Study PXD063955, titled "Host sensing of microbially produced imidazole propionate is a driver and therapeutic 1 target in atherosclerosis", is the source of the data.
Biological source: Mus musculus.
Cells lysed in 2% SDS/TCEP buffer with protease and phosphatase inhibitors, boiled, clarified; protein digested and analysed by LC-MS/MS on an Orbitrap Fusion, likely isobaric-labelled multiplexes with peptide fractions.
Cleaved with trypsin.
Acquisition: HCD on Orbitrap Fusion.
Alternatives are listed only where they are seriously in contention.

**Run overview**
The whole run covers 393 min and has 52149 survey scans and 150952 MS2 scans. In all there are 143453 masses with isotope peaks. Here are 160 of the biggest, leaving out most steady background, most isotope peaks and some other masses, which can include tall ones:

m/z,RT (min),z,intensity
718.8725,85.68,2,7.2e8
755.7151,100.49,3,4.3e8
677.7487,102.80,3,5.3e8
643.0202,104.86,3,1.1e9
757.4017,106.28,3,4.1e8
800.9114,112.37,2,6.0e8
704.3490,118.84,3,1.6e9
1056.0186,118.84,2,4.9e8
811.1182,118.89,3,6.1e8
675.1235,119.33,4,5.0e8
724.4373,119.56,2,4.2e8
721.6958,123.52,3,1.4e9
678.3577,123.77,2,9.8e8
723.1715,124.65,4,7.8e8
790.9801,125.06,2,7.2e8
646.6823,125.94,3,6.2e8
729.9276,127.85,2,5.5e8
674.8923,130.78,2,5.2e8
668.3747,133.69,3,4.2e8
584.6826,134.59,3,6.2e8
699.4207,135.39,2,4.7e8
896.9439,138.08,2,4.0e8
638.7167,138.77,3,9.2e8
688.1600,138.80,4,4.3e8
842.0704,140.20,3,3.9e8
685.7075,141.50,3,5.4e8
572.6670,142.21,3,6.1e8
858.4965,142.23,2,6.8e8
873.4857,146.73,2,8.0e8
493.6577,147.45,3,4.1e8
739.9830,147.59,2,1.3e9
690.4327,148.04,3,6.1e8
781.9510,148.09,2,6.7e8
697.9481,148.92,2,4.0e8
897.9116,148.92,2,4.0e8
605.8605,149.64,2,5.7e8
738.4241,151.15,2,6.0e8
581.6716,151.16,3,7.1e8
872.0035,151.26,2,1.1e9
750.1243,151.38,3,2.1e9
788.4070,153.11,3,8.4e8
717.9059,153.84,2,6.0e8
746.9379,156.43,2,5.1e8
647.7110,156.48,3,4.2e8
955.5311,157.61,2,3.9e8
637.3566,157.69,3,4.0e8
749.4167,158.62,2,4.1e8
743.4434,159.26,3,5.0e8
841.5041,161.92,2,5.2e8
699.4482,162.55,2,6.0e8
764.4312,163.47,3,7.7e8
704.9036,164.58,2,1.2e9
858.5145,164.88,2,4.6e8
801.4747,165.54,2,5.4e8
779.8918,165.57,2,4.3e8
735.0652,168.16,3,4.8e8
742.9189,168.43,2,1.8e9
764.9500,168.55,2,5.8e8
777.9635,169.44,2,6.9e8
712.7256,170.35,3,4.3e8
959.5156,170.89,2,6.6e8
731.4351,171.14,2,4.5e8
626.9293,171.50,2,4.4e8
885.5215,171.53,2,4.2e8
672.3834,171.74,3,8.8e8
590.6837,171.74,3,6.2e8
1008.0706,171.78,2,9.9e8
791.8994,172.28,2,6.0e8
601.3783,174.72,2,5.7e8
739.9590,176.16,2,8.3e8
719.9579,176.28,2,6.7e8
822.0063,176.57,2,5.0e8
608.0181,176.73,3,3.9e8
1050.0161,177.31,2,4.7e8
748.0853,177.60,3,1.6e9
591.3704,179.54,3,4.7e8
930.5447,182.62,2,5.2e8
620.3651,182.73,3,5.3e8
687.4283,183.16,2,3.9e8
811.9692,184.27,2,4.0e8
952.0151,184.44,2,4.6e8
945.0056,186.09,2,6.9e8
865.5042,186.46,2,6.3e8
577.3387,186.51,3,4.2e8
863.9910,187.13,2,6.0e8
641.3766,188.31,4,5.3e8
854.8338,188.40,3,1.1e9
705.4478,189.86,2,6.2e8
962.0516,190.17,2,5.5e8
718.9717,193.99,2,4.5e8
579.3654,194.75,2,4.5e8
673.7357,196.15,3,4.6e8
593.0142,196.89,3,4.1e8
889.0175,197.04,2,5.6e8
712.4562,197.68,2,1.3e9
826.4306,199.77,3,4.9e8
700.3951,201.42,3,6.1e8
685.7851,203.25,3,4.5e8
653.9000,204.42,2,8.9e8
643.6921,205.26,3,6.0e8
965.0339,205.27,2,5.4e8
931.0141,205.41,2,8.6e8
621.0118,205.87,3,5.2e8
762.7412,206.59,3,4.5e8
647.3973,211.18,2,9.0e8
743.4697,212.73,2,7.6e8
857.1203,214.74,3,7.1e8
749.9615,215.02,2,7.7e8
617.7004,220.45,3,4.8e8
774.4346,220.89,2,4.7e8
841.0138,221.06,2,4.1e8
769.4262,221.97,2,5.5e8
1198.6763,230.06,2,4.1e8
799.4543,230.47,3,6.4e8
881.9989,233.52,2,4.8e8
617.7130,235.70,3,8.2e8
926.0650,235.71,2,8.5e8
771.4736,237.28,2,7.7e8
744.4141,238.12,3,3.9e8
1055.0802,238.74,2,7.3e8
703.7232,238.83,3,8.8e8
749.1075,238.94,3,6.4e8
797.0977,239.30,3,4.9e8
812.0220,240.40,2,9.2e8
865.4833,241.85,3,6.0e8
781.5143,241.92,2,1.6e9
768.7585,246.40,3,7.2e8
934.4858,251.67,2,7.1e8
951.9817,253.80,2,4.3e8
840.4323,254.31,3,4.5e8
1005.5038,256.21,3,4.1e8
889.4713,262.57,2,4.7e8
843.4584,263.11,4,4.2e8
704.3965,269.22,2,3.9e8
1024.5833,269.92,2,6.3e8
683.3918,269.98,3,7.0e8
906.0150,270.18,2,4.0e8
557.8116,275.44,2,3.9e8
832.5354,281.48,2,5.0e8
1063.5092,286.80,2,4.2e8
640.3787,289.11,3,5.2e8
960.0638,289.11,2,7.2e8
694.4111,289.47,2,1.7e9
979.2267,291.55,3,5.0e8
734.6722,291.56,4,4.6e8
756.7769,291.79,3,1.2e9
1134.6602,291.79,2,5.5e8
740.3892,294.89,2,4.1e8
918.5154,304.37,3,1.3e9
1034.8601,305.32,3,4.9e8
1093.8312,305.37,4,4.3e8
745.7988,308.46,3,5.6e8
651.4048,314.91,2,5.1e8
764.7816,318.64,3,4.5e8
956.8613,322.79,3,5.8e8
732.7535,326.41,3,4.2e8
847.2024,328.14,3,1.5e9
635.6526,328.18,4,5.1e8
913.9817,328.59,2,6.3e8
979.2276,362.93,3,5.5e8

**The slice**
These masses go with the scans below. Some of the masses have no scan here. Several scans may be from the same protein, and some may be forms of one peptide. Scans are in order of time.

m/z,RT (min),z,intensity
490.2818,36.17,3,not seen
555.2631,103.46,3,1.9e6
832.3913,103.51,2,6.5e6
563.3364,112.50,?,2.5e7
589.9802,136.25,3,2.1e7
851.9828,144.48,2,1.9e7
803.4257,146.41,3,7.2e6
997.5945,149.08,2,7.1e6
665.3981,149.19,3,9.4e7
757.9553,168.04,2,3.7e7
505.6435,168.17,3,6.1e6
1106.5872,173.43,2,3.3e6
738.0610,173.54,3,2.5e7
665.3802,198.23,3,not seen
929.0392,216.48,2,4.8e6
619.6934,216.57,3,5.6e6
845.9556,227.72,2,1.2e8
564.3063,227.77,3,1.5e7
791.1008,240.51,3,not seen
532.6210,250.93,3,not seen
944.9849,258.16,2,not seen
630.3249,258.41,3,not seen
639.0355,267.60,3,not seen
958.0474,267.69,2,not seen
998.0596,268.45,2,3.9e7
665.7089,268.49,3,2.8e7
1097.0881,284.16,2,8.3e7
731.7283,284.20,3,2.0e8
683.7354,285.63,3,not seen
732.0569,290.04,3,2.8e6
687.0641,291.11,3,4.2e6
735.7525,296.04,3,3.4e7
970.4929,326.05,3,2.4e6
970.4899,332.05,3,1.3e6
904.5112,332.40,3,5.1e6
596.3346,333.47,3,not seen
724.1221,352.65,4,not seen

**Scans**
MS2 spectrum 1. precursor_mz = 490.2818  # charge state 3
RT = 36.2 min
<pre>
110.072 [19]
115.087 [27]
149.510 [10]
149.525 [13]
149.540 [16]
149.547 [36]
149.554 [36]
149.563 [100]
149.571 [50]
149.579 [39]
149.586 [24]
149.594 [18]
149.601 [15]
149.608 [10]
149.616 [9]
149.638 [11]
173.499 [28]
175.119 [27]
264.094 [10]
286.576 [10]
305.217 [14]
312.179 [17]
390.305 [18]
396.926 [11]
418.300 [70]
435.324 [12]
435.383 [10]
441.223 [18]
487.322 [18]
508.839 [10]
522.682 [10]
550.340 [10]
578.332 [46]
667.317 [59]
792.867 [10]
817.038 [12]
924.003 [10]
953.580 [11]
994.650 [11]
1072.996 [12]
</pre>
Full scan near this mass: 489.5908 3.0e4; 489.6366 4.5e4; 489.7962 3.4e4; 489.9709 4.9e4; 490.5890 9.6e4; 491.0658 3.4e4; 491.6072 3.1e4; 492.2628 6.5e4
Fragment ions: none made
Ranking: unidentified

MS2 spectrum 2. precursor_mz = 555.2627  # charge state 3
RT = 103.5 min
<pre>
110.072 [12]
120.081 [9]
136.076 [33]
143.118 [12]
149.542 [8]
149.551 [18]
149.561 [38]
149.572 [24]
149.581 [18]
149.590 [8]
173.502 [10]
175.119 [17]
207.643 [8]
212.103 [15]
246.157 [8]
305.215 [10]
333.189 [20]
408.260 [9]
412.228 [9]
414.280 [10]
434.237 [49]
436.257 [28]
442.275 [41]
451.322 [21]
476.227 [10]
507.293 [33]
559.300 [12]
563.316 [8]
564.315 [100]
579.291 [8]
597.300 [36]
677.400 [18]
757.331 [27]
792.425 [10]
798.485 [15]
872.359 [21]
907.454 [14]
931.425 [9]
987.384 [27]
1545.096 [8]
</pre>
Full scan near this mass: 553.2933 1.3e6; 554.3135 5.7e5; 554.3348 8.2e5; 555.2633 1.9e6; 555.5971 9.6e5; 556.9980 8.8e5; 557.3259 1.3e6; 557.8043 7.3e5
Fragment ions:
ion	m/z
imm Y	136.076
y1	175.119
y2	246.157
cleaved tag	305.215
y3	333.189
a1	408.260
y4	434.237
b1	436.257
b2	507.293
b3	564.315
y5-H2O	579.291
y5	597.300
b4	677.400
y6	757.331
b5	792.425
y7	872.359
b6	907.454
y8	987.384
Ranking:
- [TMTpro]-MAGIDDC[Carbamidomethyl]YTSAR: 99%

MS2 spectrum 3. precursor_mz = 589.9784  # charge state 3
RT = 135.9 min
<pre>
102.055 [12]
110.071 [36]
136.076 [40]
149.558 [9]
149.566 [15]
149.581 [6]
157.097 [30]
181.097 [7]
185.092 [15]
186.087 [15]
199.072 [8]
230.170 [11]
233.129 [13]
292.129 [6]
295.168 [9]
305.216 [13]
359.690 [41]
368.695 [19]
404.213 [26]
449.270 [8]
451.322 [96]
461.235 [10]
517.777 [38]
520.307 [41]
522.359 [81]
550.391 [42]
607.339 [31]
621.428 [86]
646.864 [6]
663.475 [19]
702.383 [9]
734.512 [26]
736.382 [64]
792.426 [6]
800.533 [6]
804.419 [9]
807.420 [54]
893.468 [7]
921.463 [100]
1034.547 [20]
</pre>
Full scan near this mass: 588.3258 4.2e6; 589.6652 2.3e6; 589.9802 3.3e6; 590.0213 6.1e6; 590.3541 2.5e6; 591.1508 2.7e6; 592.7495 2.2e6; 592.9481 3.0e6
Fragment ions:
ion	m/z
imm E	102.055
imm H	110.071
imm Y	136.076
a2	157.097
b2	185.092
cleaved tag	305.216
y1	451.322
y2	550.391
y8++	646.864
y3	663.475
y9-NH3++	702.383
y10++	792.426
y4	800.533
Ranking:
- SPYQEFTDHLVK[TMTpro]: 99%

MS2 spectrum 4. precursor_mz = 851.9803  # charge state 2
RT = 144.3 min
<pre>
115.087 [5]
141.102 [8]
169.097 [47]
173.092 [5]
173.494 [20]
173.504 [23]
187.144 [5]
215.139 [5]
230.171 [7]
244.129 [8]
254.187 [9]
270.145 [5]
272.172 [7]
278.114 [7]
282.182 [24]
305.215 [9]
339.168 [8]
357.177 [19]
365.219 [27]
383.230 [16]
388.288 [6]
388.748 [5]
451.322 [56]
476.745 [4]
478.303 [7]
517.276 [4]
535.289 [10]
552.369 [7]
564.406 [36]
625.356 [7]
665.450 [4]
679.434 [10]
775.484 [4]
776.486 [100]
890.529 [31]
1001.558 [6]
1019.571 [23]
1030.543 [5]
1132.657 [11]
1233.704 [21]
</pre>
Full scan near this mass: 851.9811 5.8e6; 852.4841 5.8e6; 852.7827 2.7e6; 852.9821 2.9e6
Fragment ions:
ion	m/z
PA-CO internal	141.102
PA internal	169.097
IT-CO internal	187.144
IT internal	215.139
TPA internal	270.145
PAI internal	282.182
cleaved tag	305.215
b4-H2O	339.168
b4	357.177
TPAI internal	383.230
y1	451.322
y2	564.406
PAITLE internal	625.356
y3	679.434
y4	776.486
y5	890.529
y6-H2O	1001.558
y6	1019.571
y7	1132.657
y8	1233.704
Ranking:
- STPAITLENPDIK[TMTpro]: 99%

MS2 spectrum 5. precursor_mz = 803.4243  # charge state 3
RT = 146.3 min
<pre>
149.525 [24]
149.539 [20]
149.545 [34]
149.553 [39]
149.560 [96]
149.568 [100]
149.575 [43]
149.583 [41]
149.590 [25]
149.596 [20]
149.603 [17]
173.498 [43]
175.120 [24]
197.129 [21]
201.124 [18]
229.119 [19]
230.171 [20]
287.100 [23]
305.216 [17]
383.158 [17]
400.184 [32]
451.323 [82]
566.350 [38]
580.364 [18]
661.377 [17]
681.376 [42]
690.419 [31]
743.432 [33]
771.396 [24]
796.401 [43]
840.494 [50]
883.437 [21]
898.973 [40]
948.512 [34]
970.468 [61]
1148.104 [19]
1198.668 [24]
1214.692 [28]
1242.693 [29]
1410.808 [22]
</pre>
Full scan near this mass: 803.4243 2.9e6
Fragment ions:
ion	m/z
a2	201.124
b2	229.119
DGN internal	287.100
cleaved tag	305.216
b4-NH3	383.158
b4	400.184
y1	451.323
y2	566.350
b12-H2O++	661.377
y3	681.376
y4	796.401
y5	883.437
y13++	898.973
y14++	948.512
y6	970.468
y18++	1148.104
a11	1214.692
b11	1242.693
Ranking:
- IDGNLVIRPYTPVSSDDDK[TMTpro]: 99%

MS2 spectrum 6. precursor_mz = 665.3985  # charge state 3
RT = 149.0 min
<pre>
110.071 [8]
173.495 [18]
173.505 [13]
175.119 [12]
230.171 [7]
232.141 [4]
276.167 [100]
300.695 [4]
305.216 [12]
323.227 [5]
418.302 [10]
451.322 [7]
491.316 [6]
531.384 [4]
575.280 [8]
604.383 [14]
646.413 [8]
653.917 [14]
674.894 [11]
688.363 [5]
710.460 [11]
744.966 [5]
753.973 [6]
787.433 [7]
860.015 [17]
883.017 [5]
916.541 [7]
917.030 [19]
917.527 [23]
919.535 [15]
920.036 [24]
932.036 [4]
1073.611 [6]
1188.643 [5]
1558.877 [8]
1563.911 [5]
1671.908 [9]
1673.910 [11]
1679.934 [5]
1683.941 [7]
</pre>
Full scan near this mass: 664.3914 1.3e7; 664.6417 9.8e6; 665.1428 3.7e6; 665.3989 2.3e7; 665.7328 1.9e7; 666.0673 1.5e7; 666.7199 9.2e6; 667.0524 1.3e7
Fragment ions:
ion	m/z
y1	175.119
y2	276.167
cleaved tag	305.216
b1	418.302
b2	531.384
y5	575.280
b5++	604.383
b3	646.413
b6++	653.917
y9++	674.894
y6	688.363
b7++	710.460
b8-H2O++	744.966
b8++	753.973
y7	787.433
b10++	860.015
y11-H2O	1558.877
Ranking:
- [TMTpro]-LIDK[TMTpro]EVISPDTR: 99%

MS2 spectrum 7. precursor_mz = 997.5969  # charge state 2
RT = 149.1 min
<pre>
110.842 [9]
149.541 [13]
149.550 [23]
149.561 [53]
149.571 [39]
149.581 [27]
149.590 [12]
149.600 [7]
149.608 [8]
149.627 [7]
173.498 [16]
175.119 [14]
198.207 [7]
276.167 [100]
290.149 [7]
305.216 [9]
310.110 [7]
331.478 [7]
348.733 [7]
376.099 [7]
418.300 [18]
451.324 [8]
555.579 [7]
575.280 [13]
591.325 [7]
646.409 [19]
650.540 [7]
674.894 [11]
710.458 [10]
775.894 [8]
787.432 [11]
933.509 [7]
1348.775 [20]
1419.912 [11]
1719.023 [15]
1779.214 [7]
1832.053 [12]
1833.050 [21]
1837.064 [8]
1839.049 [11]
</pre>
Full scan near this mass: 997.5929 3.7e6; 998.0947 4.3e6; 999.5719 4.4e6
The same neutral mass as scan 6, in a different charge state and at about the same time. Recurring here: scan 6's b1, b3, b7++, y1, y2, y5, y7 and y9++.
Fragment ions:
ion	m/z
y1	175.119
y2	276.167
cleaved tag	305.216
b1	418.300
y5	575.280
b3	646.409
y9++	674.894
b7++	710.458
y7	787.432
y9	1348.775
b7	1419.912
b10	1719.023
Ranking:
- [TMTpro]-LIDK[TMTpro]EVISPDTR: 99%

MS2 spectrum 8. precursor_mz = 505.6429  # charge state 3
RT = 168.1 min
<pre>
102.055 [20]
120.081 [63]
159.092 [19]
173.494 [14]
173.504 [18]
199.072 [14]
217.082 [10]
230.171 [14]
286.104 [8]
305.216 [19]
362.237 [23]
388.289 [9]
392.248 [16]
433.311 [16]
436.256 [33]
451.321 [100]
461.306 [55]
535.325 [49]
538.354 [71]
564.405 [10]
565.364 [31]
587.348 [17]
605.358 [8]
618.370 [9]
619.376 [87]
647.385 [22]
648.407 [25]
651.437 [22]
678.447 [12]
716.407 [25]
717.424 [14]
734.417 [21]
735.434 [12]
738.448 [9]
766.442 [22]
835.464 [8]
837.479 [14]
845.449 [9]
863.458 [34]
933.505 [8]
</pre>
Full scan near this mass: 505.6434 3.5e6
Fragment ions:
ion	m/z
imm E	102.055
cleaved tag	305.216
y1-H2O	433.311
b1	436.256
y1	451.321
b2	535.325
y2	564.405
b3	648.407
y3	651.437
b4-H2O	717.424
b4	735.434
b6-H2O	933.505
Ranking:
- [TMTpro]-MVLSESLK[TMTpro]: 99%

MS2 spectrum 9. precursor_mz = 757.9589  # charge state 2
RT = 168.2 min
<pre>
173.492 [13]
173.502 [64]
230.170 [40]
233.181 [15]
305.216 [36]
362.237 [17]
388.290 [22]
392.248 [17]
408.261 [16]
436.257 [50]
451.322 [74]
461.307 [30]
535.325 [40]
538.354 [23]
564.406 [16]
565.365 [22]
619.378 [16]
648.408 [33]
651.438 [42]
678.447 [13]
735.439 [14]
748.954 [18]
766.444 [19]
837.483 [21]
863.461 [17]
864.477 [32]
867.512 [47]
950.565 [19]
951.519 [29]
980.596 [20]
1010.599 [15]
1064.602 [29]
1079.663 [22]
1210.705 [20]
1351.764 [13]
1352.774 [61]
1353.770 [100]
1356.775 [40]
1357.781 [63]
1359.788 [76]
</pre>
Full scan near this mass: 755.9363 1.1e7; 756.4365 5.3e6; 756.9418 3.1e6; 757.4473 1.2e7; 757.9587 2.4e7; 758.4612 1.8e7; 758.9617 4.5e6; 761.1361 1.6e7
The same neutral mass as scan 8, in a different charge state and at about the same time. The peaks in common include that scan's b1, b2, b3, b4, y1, y2 and y3.
Fragment ions:
ion	m/z
cleaved tag	305.216
a1	408.261
b1	436.257
y1	451.322
b2	535.325
y2	564.406
b3	648.408
y3	651.438
b4	735.439
parent-H2O++	748.954
b5	864.477
y5	867.512
b6	951.519
y6	980.596
b7	1064.602
y7	1079.663
Ranking:
- [TMTpro]-MVLSESLK[TMTpro]: 99%

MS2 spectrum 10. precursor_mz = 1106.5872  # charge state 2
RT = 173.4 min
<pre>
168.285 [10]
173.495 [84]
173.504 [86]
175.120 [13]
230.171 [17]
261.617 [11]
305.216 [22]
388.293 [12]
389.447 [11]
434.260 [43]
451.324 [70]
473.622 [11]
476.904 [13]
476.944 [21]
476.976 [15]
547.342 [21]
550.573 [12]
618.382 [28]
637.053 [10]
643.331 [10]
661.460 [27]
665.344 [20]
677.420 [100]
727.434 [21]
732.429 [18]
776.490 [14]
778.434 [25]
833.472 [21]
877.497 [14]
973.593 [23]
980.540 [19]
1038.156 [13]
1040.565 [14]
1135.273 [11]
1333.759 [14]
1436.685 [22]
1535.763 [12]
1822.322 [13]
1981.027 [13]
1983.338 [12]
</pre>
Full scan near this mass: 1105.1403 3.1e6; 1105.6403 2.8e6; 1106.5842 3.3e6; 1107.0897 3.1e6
Fragment ions:
ion	m/z
cleaved tag	305.216
b1	434.260
y1	451.324
b2	547.342
b3	618.382
y3	677.420
b5	732.429
y4	776.490
b6	833.472
b7	980.540
b11	1436.685
b12	1535.763
Ranking:
- [TMTpro]-ELAGGTFPEDDVPEK[TMTpro]: 99%
Further peaks fit a co-eluting peptide: [TMTpro]-SSGEIVYC[Carbamidomethyl]GQVFEK[TMTpro], 2+, precursor 1106.09. Ions: b4 665.344, y3 727.434, b5 778.434, b6 877.497, b7 1040.565

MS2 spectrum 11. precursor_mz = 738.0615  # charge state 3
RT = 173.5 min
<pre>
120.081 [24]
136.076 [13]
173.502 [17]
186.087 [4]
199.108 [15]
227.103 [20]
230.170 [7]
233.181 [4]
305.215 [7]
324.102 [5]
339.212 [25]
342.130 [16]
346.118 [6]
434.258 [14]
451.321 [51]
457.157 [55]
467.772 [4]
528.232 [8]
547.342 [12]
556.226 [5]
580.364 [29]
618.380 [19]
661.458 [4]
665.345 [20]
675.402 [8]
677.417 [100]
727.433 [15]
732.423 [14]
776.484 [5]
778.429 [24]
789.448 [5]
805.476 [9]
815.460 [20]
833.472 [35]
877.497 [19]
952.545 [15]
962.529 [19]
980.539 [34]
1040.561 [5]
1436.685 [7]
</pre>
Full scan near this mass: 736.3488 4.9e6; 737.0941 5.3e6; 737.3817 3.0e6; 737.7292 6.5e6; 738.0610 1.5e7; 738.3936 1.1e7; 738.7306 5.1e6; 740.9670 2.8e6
The same neutral mass as scan 10, at another charge and at about the same time. Shared peaks include that scan's b3, b5, b6, b7, b11, y1, y3 and y4.
Fragment ions:
ion	m/z
imm F	120.081
AGG internal	186.087
PE-CO internal	199.108
PE internal	227.103
cleaved tag	305.215
y3++	339.212
PED internal	342.130
b1	434.258
y1	451.321
PEDD internal	457.157
b2	547.342
PEDDV internal	556.226
y2	580.364
b3	618.380
b4	675.402
y3	677.417
b5	732.423
y4	776.484
a6	805.476
b6-H2O	815.460
b6	833.472
a7	952.545
b7-H2O	962.529
b7	980.539
b11	1436.685
Ranking:
- [TMTpro]-ELAGGTFPEDDVPEK[TMTpro]: 99%

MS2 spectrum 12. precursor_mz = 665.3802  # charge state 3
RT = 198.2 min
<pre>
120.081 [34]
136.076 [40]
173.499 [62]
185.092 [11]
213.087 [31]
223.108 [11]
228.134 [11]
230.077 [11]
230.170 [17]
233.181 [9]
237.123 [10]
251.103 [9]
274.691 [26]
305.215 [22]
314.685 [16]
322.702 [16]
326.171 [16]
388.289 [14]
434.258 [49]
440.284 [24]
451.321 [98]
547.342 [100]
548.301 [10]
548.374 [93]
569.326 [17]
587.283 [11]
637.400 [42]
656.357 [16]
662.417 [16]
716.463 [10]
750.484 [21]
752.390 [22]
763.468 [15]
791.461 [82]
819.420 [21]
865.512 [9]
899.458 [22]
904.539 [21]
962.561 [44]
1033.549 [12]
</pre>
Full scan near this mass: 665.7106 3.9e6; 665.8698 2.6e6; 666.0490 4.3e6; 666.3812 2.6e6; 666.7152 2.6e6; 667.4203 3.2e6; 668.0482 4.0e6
Fragment ions:
ion	m/z
imm F	120.081
IN internal	228.134
ND internal	230.077
y2++	274.691
cleaved tag	305.215
b1	434.258
y1	451.321
b2	547.342
y2	548.374
PFIND internal	587.283
y3	662.417
a4	763.468
b4	791.461
b5	904.539
Ranking:
- [TMTpro]-EIPFINDQANPK[TMTpro]: 99%
Further peaks fit a co-eluting peptide: [TMTpro]-TYSYLTPDLWK[TMTpro], 3+, precursor 665.71. Ions: b2 569.326, y2 637.400, b3 656.357, y3 750.484, b4 819.420, y4 865.512, y5 962.561, b6 1033.549

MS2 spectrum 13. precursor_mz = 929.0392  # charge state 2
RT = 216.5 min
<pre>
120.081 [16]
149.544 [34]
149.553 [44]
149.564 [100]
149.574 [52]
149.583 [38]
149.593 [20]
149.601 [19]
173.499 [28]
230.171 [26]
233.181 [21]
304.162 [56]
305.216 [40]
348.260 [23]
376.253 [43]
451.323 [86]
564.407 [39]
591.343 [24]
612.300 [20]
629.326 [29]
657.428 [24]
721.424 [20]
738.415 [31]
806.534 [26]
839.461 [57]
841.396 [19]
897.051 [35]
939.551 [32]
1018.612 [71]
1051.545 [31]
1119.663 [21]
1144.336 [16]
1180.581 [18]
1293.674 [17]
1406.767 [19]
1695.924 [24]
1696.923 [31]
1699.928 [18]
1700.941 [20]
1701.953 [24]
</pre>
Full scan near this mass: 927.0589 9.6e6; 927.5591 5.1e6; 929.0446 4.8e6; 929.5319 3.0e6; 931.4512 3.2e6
Fragment ions:
ion	m/z
imm F	120.081
cleaved tag	305.216
a1	348.260
b1	376.253
y1	451.323
y2	564.407
b4	591.343
b5	738.415
y4	806.534
b6	839.461
y6	1018.612
b8	1051.545
y7	1119.663
b9	1180.581
b10	1293.674
b11	1406.767
Ranking:
- [TMTpro]-ATGGFTPDELLK[TMTpro]: 99%

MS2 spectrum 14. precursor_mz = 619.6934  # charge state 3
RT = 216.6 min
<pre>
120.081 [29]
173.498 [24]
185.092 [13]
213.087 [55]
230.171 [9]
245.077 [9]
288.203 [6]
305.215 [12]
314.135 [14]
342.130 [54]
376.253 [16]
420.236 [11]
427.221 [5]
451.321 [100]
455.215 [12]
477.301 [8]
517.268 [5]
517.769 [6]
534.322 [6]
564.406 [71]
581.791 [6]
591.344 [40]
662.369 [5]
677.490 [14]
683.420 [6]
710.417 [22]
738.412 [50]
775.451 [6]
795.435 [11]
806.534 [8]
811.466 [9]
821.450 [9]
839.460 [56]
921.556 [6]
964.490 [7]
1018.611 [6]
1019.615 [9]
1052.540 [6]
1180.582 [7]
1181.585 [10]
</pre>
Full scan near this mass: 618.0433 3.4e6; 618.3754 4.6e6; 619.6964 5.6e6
The same neutral mass as scan 13, in a different charge state and at about the same time. The peaks in common include that scan's b4, b5, b6, b9, y1, y2, y4 and y6.
Fragment ions:
ion	m/z
imm F	120.081
PD-CO internal	185.092
PD internal	213.087
DE internal	245.077
cleaved tag	305.215
TPD internal	314.135
PDE internal	342.130
b1	376.253
y1	451.321
PDEL internal	455.215
b2	477.301
b3	534.322
y2	564.406
b4	591.344
y3	677.490
a5	710.417
b5	738.412
y4	806.534
a6	811.466
b6-H2O	821.450
b6	839.460
y5	921.556
y6	1018.611
b9	1180.582
b9 13C	1181.585
Ranking:
- [TMTpro]-ATGGFTPDELLK[TMTpro]: 99%

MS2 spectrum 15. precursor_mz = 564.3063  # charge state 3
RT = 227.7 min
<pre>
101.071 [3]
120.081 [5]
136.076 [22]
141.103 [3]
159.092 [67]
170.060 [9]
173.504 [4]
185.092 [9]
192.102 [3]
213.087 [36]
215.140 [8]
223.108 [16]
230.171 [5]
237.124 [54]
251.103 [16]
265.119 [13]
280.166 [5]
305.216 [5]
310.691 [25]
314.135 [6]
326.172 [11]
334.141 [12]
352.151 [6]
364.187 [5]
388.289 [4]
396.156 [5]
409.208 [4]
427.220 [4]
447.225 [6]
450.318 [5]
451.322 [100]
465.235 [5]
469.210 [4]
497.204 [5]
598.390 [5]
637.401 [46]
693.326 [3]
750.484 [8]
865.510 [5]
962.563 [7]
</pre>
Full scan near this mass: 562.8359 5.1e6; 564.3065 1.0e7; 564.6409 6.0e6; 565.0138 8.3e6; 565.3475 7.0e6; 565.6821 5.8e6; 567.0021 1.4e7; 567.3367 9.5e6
Fragment ions:
ion	m/z
imm Y	136.076
imm W	159.092
PD-CO internal	185.092
PD internal	213.087
LT internal	215.140
YS-CO internal	223.108
a2	237.124
YS internal	251.103
b2	265.119
cleaved tag	305.216
y2-NH3++	310.691
TPD internal	314.135
PDL internal	326.172
b3-H2O	334.141
b3	352.151
SYL internal	364.187
LTPD internal	427.220
y1	451.322
SYLT internal	465.235
b4-H2O	497.204
y2	637.401
y3	750.484
y4	865.510
y5	962.563
Ranking:
- TYSYLTPDLWK[TMTpro]: 99%

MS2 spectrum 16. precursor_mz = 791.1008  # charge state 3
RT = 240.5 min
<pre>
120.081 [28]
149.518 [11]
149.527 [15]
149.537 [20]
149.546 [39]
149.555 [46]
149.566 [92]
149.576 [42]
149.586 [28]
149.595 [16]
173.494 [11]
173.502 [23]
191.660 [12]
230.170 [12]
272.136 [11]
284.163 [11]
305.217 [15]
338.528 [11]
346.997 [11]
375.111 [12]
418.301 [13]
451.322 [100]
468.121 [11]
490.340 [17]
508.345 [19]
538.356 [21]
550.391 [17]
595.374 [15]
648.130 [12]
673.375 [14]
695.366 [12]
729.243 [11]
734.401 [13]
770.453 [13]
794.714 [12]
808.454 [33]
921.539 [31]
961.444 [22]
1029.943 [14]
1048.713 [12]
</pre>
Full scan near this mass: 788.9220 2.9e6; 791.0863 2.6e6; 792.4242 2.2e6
Fragment ions: none made
Ranking: unidentified

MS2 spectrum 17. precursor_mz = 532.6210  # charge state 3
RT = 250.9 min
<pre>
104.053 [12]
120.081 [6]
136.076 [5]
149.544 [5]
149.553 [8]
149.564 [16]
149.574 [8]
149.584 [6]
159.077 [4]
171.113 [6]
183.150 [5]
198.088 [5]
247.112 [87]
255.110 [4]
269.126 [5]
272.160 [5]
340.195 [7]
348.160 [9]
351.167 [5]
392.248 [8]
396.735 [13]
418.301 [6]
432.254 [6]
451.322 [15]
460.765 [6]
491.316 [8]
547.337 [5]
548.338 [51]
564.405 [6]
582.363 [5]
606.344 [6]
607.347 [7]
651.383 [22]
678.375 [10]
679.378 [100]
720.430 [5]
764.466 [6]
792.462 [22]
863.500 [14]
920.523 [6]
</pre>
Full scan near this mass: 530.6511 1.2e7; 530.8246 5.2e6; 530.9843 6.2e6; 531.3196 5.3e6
Fragment ions:
ion	m/z
imm M	104.053
GT internal	159.077
GI internal	171.113
y2	247.112
TGI internal	272.160
y3	348.160
b1	392.248
b2	491.316
b3	548.338
a4	651.383
b4	679.378
a5	764.466
b5	792.462
b6	863.500
b7	920.523
Ranking:
- [TMTpro]-SVGMIAGGTGITPM: 99%

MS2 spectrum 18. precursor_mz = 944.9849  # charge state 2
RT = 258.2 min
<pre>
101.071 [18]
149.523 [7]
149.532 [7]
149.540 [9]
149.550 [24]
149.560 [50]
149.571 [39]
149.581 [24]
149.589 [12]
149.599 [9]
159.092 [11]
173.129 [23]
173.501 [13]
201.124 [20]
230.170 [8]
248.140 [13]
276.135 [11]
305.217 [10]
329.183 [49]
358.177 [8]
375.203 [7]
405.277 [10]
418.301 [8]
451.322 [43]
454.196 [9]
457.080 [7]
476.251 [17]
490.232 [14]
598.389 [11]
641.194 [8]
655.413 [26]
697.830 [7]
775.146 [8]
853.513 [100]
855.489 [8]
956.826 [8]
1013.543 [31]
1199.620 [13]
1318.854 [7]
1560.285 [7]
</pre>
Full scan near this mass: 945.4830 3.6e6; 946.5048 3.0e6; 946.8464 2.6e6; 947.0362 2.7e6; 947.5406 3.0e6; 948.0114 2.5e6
Fragment ions:
ion	m/z
imm Q	101.071
imm W	159.092
a2	173.129
b2	201.124
QF-CO internal	248.140
QF internal	276.135
cleaved tag	305.217
b3	329.183
QFV internal	375.203
y1	451.322
b4	476.251
QFVD internal	490.232
y2	598.389
y3	655.413
y5	853.513
y6	1013.543
y7	1199.620
Ranking:
- SIQFVDWC[Carbamidomethyl]PTGFK[TMTpro]: 99%

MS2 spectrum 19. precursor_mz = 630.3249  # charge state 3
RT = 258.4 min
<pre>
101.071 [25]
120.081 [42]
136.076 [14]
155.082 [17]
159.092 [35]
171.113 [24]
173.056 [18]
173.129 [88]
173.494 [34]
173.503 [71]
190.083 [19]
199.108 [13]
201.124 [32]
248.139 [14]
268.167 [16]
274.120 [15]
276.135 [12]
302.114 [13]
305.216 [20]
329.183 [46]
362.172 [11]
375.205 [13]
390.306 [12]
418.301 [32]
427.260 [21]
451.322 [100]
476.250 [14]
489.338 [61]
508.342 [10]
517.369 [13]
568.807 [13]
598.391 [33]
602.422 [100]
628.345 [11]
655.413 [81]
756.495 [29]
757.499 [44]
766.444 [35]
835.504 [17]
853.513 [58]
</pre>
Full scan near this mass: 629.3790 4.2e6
Same neutral mass as scan 18, in a different charge state and at about the same time. Recurring here: that scan's b2, b3, b4, y1, y2, y3 and y5.
Fragment ions:
ion	m/z
imm Q	101.071
imm F	120.081
imm W	159.092
PT-CO internal	171.113
a2	173.129
PT internal	199.108
b2	201.124
QF-CO internal	248.139
DW-CO internal	274.120
QF internal	276.135
DW internal	302.114
cleaved tag	305.216
b3	329.183
FVD internal	362.172
QFV internal	375.205
y5++	427.260
y1	451.322
b4	476.250
y2	598.391
y3	655.413
y5-H2O	835.504
y5	853.513
Ranking:
- SIQFVDWC[Carbamidomethyl]PTGFK[TMTpro]: 99%

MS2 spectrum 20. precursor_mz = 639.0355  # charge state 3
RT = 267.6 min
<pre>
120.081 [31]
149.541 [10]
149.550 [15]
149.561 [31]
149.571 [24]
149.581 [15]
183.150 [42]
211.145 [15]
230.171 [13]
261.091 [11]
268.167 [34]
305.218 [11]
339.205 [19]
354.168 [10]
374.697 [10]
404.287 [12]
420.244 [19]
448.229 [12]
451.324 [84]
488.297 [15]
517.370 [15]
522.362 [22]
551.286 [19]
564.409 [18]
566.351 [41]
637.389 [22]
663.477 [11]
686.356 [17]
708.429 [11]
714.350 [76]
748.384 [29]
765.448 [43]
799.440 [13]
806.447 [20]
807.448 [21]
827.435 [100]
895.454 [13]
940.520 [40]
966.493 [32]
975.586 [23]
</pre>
Fragment ions:
ion	m/z
IP-CO internal	183.150
IP internal	211.145
PLG internal	268.167
cleaved tag	305.218
PLGA internal	339.205
b1	420.244
y1	451.324
y7++	488.297
b2	551.286
y2	566.351
y3	637.389
a3	686.356
y4	708.429
b3	714.350
y5	765.448
a4	799.440
b4	827.435
b5	940.520
y7	975.586
Ranking:
- [TMTpro]-DMYLIPLGAADK[TMTpro]: 99%

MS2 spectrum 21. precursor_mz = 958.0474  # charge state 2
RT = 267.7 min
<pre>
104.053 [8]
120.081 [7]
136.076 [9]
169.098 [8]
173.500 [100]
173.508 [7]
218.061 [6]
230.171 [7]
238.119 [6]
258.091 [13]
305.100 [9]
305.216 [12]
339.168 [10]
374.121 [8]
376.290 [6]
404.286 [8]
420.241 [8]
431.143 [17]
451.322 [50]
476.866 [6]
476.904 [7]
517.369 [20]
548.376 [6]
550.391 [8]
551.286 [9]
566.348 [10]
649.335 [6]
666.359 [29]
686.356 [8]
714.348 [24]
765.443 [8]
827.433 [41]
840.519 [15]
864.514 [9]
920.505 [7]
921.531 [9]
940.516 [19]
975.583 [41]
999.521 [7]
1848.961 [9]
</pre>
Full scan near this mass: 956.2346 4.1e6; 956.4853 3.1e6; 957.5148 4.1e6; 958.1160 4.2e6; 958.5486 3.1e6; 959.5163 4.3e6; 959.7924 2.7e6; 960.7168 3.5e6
Same neutral mass as scan 20, in a different charge state and at about the same time. Shared peaks include scan 20's b2, b3, b4, b5, y1, y2, y5 and y7.
Fragment ions:
ion	m/z
imm M	104.053
imm Y	136.076
cleaved tag	305.216
b1	420.241
y1	451.322
b2	551.286
y2	566.348
a3	686.356
b3	714.348
y5	765.443
b4	827.433
b5	940.516
y7	975.583
Ranking:
- [TMTpro]-DMYLIPLGAADK[TMTpro]: 99%

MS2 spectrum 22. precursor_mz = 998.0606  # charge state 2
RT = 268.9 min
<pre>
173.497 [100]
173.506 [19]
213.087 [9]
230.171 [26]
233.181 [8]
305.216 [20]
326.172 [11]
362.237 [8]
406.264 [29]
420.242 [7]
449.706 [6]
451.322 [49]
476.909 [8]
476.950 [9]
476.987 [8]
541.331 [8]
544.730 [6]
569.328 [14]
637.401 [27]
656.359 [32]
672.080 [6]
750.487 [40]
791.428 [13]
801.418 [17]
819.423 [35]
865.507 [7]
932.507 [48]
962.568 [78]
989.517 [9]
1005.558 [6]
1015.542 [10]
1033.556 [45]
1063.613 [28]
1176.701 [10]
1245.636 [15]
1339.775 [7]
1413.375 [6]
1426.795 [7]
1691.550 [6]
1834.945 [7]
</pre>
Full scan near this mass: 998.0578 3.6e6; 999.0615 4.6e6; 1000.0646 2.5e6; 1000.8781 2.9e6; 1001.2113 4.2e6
Against scan 15, the neutral mass is about 304.21 Da heavier. The peaks in common include that scan's y1, y2, y3, y4 and y5. Shifted by that mass: that scan's b2 to 569.328, b3 to 656.359.
Fragment ions:
ion	m/z
PD internal	213.087
cleaved tag	305.216
PDL internal	326.172
b1	406.264
y1	451.322
a2	541.331
b2	569.328
y2	637.401
b3	656.359
y3	750.487
a4	791.428
b4-H2O	801.418
b4	819.423
y4	865.507
b5	932.507
y5	962.568
a6	1005.558
b6-H2O	1015.542
b6	1033.556
y6	1063.613
y7	1176.701
b8	1245.636
y8	1339.775
y9	1426.795
Ranking:
- [TMTpro]-TYSYLTPDLWK[TMTpro]: 99%

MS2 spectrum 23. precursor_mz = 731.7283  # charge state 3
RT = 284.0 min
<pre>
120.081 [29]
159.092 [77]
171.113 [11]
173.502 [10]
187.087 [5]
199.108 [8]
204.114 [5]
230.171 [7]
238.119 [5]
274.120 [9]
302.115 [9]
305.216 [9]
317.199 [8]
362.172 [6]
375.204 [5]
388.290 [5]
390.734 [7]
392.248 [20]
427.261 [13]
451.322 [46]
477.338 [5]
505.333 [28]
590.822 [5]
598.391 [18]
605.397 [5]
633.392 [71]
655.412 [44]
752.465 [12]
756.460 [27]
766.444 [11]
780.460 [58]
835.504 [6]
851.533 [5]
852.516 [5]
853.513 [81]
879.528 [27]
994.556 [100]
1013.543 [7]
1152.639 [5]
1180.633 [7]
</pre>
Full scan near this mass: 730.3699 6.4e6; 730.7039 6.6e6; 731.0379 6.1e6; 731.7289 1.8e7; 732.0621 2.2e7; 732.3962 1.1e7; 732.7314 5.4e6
Against scan 18, this peptide measures about 304.21 Da heavier. The peaks in common include that scan's y1, y2, y3, y5 and y6. Moved by the same mass: that scan's b2 to 505.333, b3 to 633.392, b4 to 780.460.
Fragment ions:
ion	m/z
imm F	120.081
imm W	159.092
PT-CO internal	171.113
PT internal	199.108
DW-CO internal	274.120
DW internal	302.115
cleaved tag	305.216
FVD internal	362.172
QFV internal	375.204
b1	392.248
y5++	427.261
y1	451.322
a2	477.338
b2	505.333
y2	598.391
a3	605.397
b3	633.392
y3	655.412
a4	752.465
y4	756.460
b4	780.460
y5-H2O	835.504
a5	851.533
y5	853.513
b5	879.528
b6	994.556
y6	1013.543
a7	1152.639
b7	1180.633
Ranking:
- [TMTpro]-SIQFVDWC[Carbamidomethyl]PTGFK[TMTpro]: 99%

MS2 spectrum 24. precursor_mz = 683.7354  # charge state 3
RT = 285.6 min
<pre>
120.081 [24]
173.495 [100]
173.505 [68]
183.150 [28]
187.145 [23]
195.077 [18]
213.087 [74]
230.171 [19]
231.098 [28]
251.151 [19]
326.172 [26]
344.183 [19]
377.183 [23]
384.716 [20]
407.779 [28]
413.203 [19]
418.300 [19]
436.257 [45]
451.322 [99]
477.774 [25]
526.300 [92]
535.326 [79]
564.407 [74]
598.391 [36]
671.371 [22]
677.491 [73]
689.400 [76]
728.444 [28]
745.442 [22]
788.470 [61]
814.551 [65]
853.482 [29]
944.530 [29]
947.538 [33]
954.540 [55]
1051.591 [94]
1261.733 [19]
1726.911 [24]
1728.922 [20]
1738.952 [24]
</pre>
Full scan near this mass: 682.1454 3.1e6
Fragment ions:
ion	m/z
b1	436.257
y8++	477.774
y9++	526.300
b2	535.326
b4	689.400
y6	728.444
b5	788.470
y8	954.540
y9	1051.591
y11	1261.733
Ranking:
- [TMTpro]-MVPGVPLPPEIQLAQR: 90%

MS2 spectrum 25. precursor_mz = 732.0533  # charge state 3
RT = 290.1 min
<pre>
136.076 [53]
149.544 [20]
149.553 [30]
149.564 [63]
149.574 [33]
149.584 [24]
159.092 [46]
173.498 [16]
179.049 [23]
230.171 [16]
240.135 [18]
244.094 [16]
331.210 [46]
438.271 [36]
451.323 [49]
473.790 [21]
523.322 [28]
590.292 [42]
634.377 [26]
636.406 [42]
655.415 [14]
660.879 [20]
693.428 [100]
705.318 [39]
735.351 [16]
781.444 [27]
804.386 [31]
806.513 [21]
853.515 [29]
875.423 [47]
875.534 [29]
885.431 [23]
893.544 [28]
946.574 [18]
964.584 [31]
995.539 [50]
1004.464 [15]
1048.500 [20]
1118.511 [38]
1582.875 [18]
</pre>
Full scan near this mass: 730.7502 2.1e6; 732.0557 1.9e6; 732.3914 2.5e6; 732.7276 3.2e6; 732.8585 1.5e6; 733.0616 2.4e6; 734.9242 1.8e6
Compared with scan 23, the neutral mass is about 0.97 Da heavier. The peaks in common include that scan's y1, y3 and y5. Shifted by that mass: that scan's b3 to 634.377, b4 to 781.444, b6 to 995.539.
Fragment ions:
ion	m/z
imm W	159.092
y1	451.323
b3	634.377
y3	655.415
b4	781.444
y5	853.515
b6	995.539
Ranking:
- [TMTpro]-SIQ[Deamidated]FVDWC[Carbamidomethyl]PTGFK[TMTpro]: 95%

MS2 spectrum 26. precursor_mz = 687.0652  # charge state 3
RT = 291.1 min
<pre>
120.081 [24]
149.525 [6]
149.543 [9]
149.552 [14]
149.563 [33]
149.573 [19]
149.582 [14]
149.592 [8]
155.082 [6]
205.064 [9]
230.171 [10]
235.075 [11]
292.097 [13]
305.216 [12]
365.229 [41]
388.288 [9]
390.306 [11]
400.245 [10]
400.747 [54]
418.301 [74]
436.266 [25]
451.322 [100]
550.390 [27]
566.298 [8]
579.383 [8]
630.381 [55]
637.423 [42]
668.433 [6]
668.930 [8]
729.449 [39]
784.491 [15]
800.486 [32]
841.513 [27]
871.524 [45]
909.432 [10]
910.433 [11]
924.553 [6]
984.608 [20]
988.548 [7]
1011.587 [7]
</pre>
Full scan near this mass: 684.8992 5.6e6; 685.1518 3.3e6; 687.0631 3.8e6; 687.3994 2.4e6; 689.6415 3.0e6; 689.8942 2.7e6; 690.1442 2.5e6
Fragment ions:
ion	m/z
imm F	120.081
M[Oxidation]G internal	205.064
SM[Oxidation] internal	235.075
SM[Oxidation]G internal	292.097
cleaved tag	305.216
a1	390.306
b1	418.301
y1	451.322
y2	550.390
b3	630.381
y3	637.423
b4	729.449
y4	784.491
b5	800.486
y5	841.513
b6	871.524
y6-CH4SO	924.553
b7	984.608
y6	988.548
y7-CH4SO	1011.587
Ranking:
- [TMTpro]-IPDVAALSM[Oxidation]GFSVK[TMTpro]: 99%

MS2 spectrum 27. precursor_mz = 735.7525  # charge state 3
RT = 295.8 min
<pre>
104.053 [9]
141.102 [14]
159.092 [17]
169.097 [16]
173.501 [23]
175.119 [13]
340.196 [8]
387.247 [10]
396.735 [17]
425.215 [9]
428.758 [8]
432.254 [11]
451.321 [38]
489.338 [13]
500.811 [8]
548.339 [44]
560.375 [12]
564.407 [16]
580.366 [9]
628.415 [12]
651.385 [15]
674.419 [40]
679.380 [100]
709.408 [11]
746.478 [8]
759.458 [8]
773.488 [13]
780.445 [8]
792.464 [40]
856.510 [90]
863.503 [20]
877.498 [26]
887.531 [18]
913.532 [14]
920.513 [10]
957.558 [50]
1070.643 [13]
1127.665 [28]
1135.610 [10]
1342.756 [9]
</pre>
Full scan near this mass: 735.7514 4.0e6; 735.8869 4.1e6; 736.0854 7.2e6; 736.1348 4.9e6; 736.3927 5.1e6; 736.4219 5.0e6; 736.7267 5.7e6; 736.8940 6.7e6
Relative to scan 17, the neutral mass is about 609.39 Da heavier. The peaks in common include scan 17's b3, b4, b5 and b6. Shifted by that mass: scan 17's y2 to 856.510 (y7 here), y3 to 957.558 (y8 here).
Fragment ions:
ion	m/z
imm M	104.053
y1	175.119
y7++	428.758
b3	548.339
y5	628.415
a4	651.385
b4	679.380
y6	759.458
b5	792.464
y7	856.510
b6	863.503
y8	957.558
y9	1070.643
y10	1127.665
b10	1135.610
y13	1342.756
Ranking:
- [TMTpro]-SVGMIAGGTGITPMLQVIR: 99%

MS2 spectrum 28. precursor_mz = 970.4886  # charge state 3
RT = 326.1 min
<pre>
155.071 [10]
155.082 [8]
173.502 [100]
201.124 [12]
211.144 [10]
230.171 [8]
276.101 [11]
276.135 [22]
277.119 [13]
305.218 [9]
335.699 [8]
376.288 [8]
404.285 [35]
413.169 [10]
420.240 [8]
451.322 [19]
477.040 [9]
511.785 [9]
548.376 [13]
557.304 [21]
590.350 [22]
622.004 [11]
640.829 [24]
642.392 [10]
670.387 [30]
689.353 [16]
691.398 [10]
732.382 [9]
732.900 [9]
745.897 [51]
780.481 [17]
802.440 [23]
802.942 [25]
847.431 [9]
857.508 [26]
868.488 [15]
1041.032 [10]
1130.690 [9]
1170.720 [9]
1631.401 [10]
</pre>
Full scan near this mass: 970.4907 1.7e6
Fragment ions:
ion	m/z
y2-H2O	276.135
y2-NH3	277.119
cleaved tag	305.218
b3++	335.699
PGEE internal	413.169
b1	420.240
b7++	511.785
b2	557.304
b9++	640.829
a3	642.392
b3	670.387
b10++	689.353
y6	732.382
b11++	745.897
b12++	802.440
b12++ 13C	802.942
b5	868.488
b16++	1041.032
Ranking:
- [TMTpro]-DHLPTPGEEPLILM[Oxidation]C[Carbamidomethyl]GPPPMIQF: 95%

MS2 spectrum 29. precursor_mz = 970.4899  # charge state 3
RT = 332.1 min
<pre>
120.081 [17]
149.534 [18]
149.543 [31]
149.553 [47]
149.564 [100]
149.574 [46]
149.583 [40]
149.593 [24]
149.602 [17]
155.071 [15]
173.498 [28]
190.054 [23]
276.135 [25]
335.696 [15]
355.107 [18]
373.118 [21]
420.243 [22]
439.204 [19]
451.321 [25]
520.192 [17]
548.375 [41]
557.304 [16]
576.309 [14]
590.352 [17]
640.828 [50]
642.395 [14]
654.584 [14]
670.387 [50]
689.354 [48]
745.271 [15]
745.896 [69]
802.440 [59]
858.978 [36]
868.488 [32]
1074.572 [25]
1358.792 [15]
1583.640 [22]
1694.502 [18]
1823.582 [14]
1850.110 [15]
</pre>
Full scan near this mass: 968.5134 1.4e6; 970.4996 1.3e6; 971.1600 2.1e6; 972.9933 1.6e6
Same precursor as scan 28, but 6 min later. A modification may sit on another residue here, which would move the fragments between the two sites. Recurring here: scan 28's b2, b3, b3++, b5, b9++, b10++, b11++ and b12++.
Fragment ions:
ion	m/z
imm F	120.081
y2-H2O	276.135
b3++	335.696
b1	420.243
PPPM[Oxidation] internal	439.204
b2	557.304
b8++	576.309
b9++	640.828
a3	642.395
b3	670.387
b10++	689.354
b11++	745.896
b12++	802.440
b13++	858.978
b5	868.488
Ranking:
- [TMTpro]-DHLPTPGEEPLILMC[Carbamidomethyl]GPPPM[Oxidation]IQF: 60%
- [TMTpro]-DHLPTPGEEPLILM[Oxidation]C[Carbamidomethyl]GPPPMIQF: 20%

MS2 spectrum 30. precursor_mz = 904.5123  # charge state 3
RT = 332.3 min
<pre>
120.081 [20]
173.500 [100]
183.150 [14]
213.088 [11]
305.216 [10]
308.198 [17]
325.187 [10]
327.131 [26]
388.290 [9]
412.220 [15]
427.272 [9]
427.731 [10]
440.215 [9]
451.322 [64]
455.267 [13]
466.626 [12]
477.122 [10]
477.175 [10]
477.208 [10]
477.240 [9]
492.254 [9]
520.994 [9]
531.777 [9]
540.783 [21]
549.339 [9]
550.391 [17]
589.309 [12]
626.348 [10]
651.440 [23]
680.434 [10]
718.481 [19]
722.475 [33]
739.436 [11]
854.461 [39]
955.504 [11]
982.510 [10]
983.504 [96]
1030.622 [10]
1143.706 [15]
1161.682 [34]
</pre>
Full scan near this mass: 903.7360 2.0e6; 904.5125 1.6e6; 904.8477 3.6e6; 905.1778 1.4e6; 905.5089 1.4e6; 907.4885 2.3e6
Fragment ions:
ion	m/z
imm F	120.081
PD internal	213.088
cleaved tag	305.216
PPL internal	308.198
PDN internal	327.131
IPDN internal	440.215
y1	451.322
PPLF internal	455.267
y2	550.391
b3	626.348
y3	651.440
y4	722.475
b4	739.436
b5	854.461
a6	955.504
b6	983.504
y8	1161.682
Ranking:
- [TMTpro]-SFSLDEPPLFIPDNIATVK[TMTpro]: 99%

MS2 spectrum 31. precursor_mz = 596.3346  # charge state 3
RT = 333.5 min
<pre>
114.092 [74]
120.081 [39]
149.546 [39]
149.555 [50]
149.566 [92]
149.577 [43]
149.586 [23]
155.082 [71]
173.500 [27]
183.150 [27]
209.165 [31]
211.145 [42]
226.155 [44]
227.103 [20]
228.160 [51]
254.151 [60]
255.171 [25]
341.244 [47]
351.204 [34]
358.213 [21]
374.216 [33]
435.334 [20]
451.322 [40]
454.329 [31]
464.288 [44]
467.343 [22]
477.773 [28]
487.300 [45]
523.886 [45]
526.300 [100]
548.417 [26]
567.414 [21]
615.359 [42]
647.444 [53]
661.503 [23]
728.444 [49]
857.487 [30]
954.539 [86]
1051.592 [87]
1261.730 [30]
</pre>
Compared with scan 24, the neutral mass is about 262.20 Da lighter. Recurring here: scan 24's y6, y8, y8++, y9, y9++ and y11.
Fragment ions:
ion	m/z
VPG internal	254.151
PGVP internal	351.204
y3	374.216
PGVPL internal	464.288
y8++	477.773
y4	487.300
y9++	526.300
y5	615.359
y6	728.444
y7	857.487
y8	954.539
y9	1051.592
y11	1261.730
Ranking:
- [Acetyl]-MVPGVPLPPEIQLAQR: 99%

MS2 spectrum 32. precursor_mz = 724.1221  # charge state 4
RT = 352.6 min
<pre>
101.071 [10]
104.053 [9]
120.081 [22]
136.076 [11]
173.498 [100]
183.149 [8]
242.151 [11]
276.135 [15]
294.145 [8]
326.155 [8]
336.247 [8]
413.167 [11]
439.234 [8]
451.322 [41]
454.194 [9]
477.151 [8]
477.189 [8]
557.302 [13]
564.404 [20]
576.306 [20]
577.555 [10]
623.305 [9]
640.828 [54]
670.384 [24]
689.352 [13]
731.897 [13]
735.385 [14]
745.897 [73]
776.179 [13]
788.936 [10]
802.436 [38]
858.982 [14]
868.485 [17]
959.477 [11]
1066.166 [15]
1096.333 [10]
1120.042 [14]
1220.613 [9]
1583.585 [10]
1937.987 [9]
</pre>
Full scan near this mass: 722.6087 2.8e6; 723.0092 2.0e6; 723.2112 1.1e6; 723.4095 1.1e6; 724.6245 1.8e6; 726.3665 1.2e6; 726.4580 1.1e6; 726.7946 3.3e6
Relative to scan 28, the neutral mass is about 15.98 Da lighter. The peaks in common include scan 28's b2, b3, b5, b9++, b10++, b11++ and b12++.
Fragment ions:
ion	m/z
imm Q	101.071
imm M	104.053
imm F	120.081
IQ internal	242.151
y2-H2O	276.135
y2	294.145
PPM internal	326.155
PGEE internal	413.167
b2	557.302
b8++	576.306
PGEEPL internal	623.305
b9++	640.828
b3	670.384
b10++	689.352
b11++	745.897
b12++	802.436
b13++	858.982
b5	868.485
Ranking:
- [TMTpro]-DHLPTPGEEPLILMC[Carbamidomethyl]GPPPMIQF: 90%

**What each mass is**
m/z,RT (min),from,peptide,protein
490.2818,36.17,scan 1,unlabelled,-
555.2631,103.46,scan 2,[TMTpro]-MAGIDDC[Carbamidomethyl]YTSAR,Rps2
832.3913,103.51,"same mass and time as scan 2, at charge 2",[TMTpro]-MAGIDDC[Carbamidomethyl]YTSAR,Rps2
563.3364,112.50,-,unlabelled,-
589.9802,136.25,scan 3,SPYQEFTDHLVK[TMTpro],Rps2
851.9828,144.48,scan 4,STPAITLENPDIK[TMTpro],Cyb5r3
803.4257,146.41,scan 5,IDGNLVIRPYTPVSSDDDK[TMTpro],Cyb5r3
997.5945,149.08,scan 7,[TMTpro]-LIDK[TMTpro]EVISPDTR,Cyb5r3
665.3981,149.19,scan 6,[TMTpro]-LIDK[TMTpro]EVISPDTR,Cyb5r3
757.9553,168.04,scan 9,[TMTpro]-MVLSESLK[TMTpro],Rrp1
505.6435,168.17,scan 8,[TMTpro]-MVLSESLK[TMTpro],Rrp1
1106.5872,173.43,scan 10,[TMTpro]-ELAGGTFPEDDVPEK[TMTpro],Rrp1
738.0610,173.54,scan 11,[TMTpro]-ELAGGTFPEDDVPEK[TMTpro],Rrp1
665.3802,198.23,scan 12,[TMTpro]-EIPFINDQANPK[TMTpro],Phf3
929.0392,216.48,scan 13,[TMTpro]-ATGGFTPDELLK[TMTpro],Rrp1
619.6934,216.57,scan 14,[TMTpro]-ATGGFTPDELLK[TMTpro],Rrp1
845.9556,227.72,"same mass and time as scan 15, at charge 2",TYSYLTPDLWK[TMTpro],Rps2
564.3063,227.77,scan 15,TYSYLTPDLWK[TMTpro],Rps2
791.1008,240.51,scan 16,unlabelled,-
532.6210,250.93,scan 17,[TMTpro]-SVGMIAGGTGITPM,Cyb5r3
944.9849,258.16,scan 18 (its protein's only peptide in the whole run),SIQFVDWC[Carbamidomethyl]PTGFK[TMTpro],Tuba1b (or a close relative) (rests on one peptide)
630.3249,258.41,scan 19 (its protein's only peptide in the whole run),SIQFVDWC[Carbamidomethyl]PTGFK[TMTpro],Tuba1b (or a close relative) (rests on one peptide)
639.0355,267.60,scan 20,[TMTpro]-DMYLIPLGAADK[TMTpro],Phf3
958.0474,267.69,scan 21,[TMTpro]-DMYLIPLGAADK[TMTpro],Phf3
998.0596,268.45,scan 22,[TMTpro]-TYSYLTPDLWK[TMTpro],Rps2
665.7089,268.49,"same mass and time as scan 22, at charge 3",[TMTpro]-TYSYLTPDLWK[TMTpro],Rps2
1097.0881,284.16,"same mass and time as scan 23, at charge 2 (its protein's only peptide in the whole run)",[TMTpro]-SIQFVDWC[Carbamidomethyl]PTGFK[TMTpro],Tuba1b (or a close relative) (rests on one peptide)
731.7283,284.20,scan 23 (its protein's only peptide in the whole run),[TMTpro]-SIQFVDWC[Carbamidomethyl]PTGFK[TMTpro],Tuba1b (or a close relative) (rests on one peptide)
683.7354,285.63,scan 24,[TMTpro]-MVPGVPLPPEIQLAQR,Rrp1
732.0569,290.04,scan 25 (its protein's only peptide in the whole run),[TMTpro]-SIQ[Deamidated]FVDWC[Carbamidomethyl]PTGFK[TMTpro],Tuba1b (or a close relative) (rests on one peptide)
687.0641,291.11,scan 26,[TMTpro]-IPDVAALSM[Oxidation]GFSVK[TMTpro],Atp6ap2
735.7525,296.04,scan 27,[TMTpro]-SVGMIAGGTGITPMLQVIR,Cyb5r3
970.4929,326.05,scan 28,[TMTpro]-DHLPTPGEEPLILM[Oxidation]C[Carbamidomethyl]GPPPMIQF,Cyb5r3
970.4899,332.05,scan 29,[TMTpro]-DHLPTPGEEPLILMC[Carbamidomethyl]GPPPM[Oxidation]IQF (uncertain),"Cyb5r3, if the peptide is right"
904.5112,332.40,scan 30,[TMTpro]-SFSLDEPPLFIPDNIATVK[TMTpro],Phf3
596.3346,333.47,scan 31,[Acetyl]-MVPGVPLPPEIQLAQR,Rrp1
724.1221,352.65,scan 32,[TMTpro]-DHLPTPGEEPLILMC[Carbamidomethyl]GPPPMIQF,Cyb5r3

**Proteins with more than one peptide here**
- Scans 2, 3, 15 and 22: 3 peptides of Small ribosomal subunit protein uS5 (Rps2, P25444). These scans cover residues 216-227, 247-257 and 264-275 of its 293 residues.
- Scans 4, 5, 6, 7, 17, 27, 28 and 32: 6 peptides of NADH-cytochrome b5 reductase 3 (Cyb5r3, Q9DCN2). These scans cover residues 30-42, 47-58, 85-103, 174-192 and 260-282 of its 301 residues. Scan 29 may belong here too.
- Scans 8, 9, 10, 11, 13, 14, 24 and 31: 4 peptides of Ribosomal RNA processing protein 1 homolog A (Rrp1, P56183). These scans cover residues 1-16, 43-54, 124-131 and 389-403 of its 494 residues.
- Scans 12, 20, 21 and 30: 3 peptides of PHD finger protein 3 (Phf3, B2RQG2). These scans cover residues 658-676, 1289-1300 and 1473-1484 of its 2025 residues.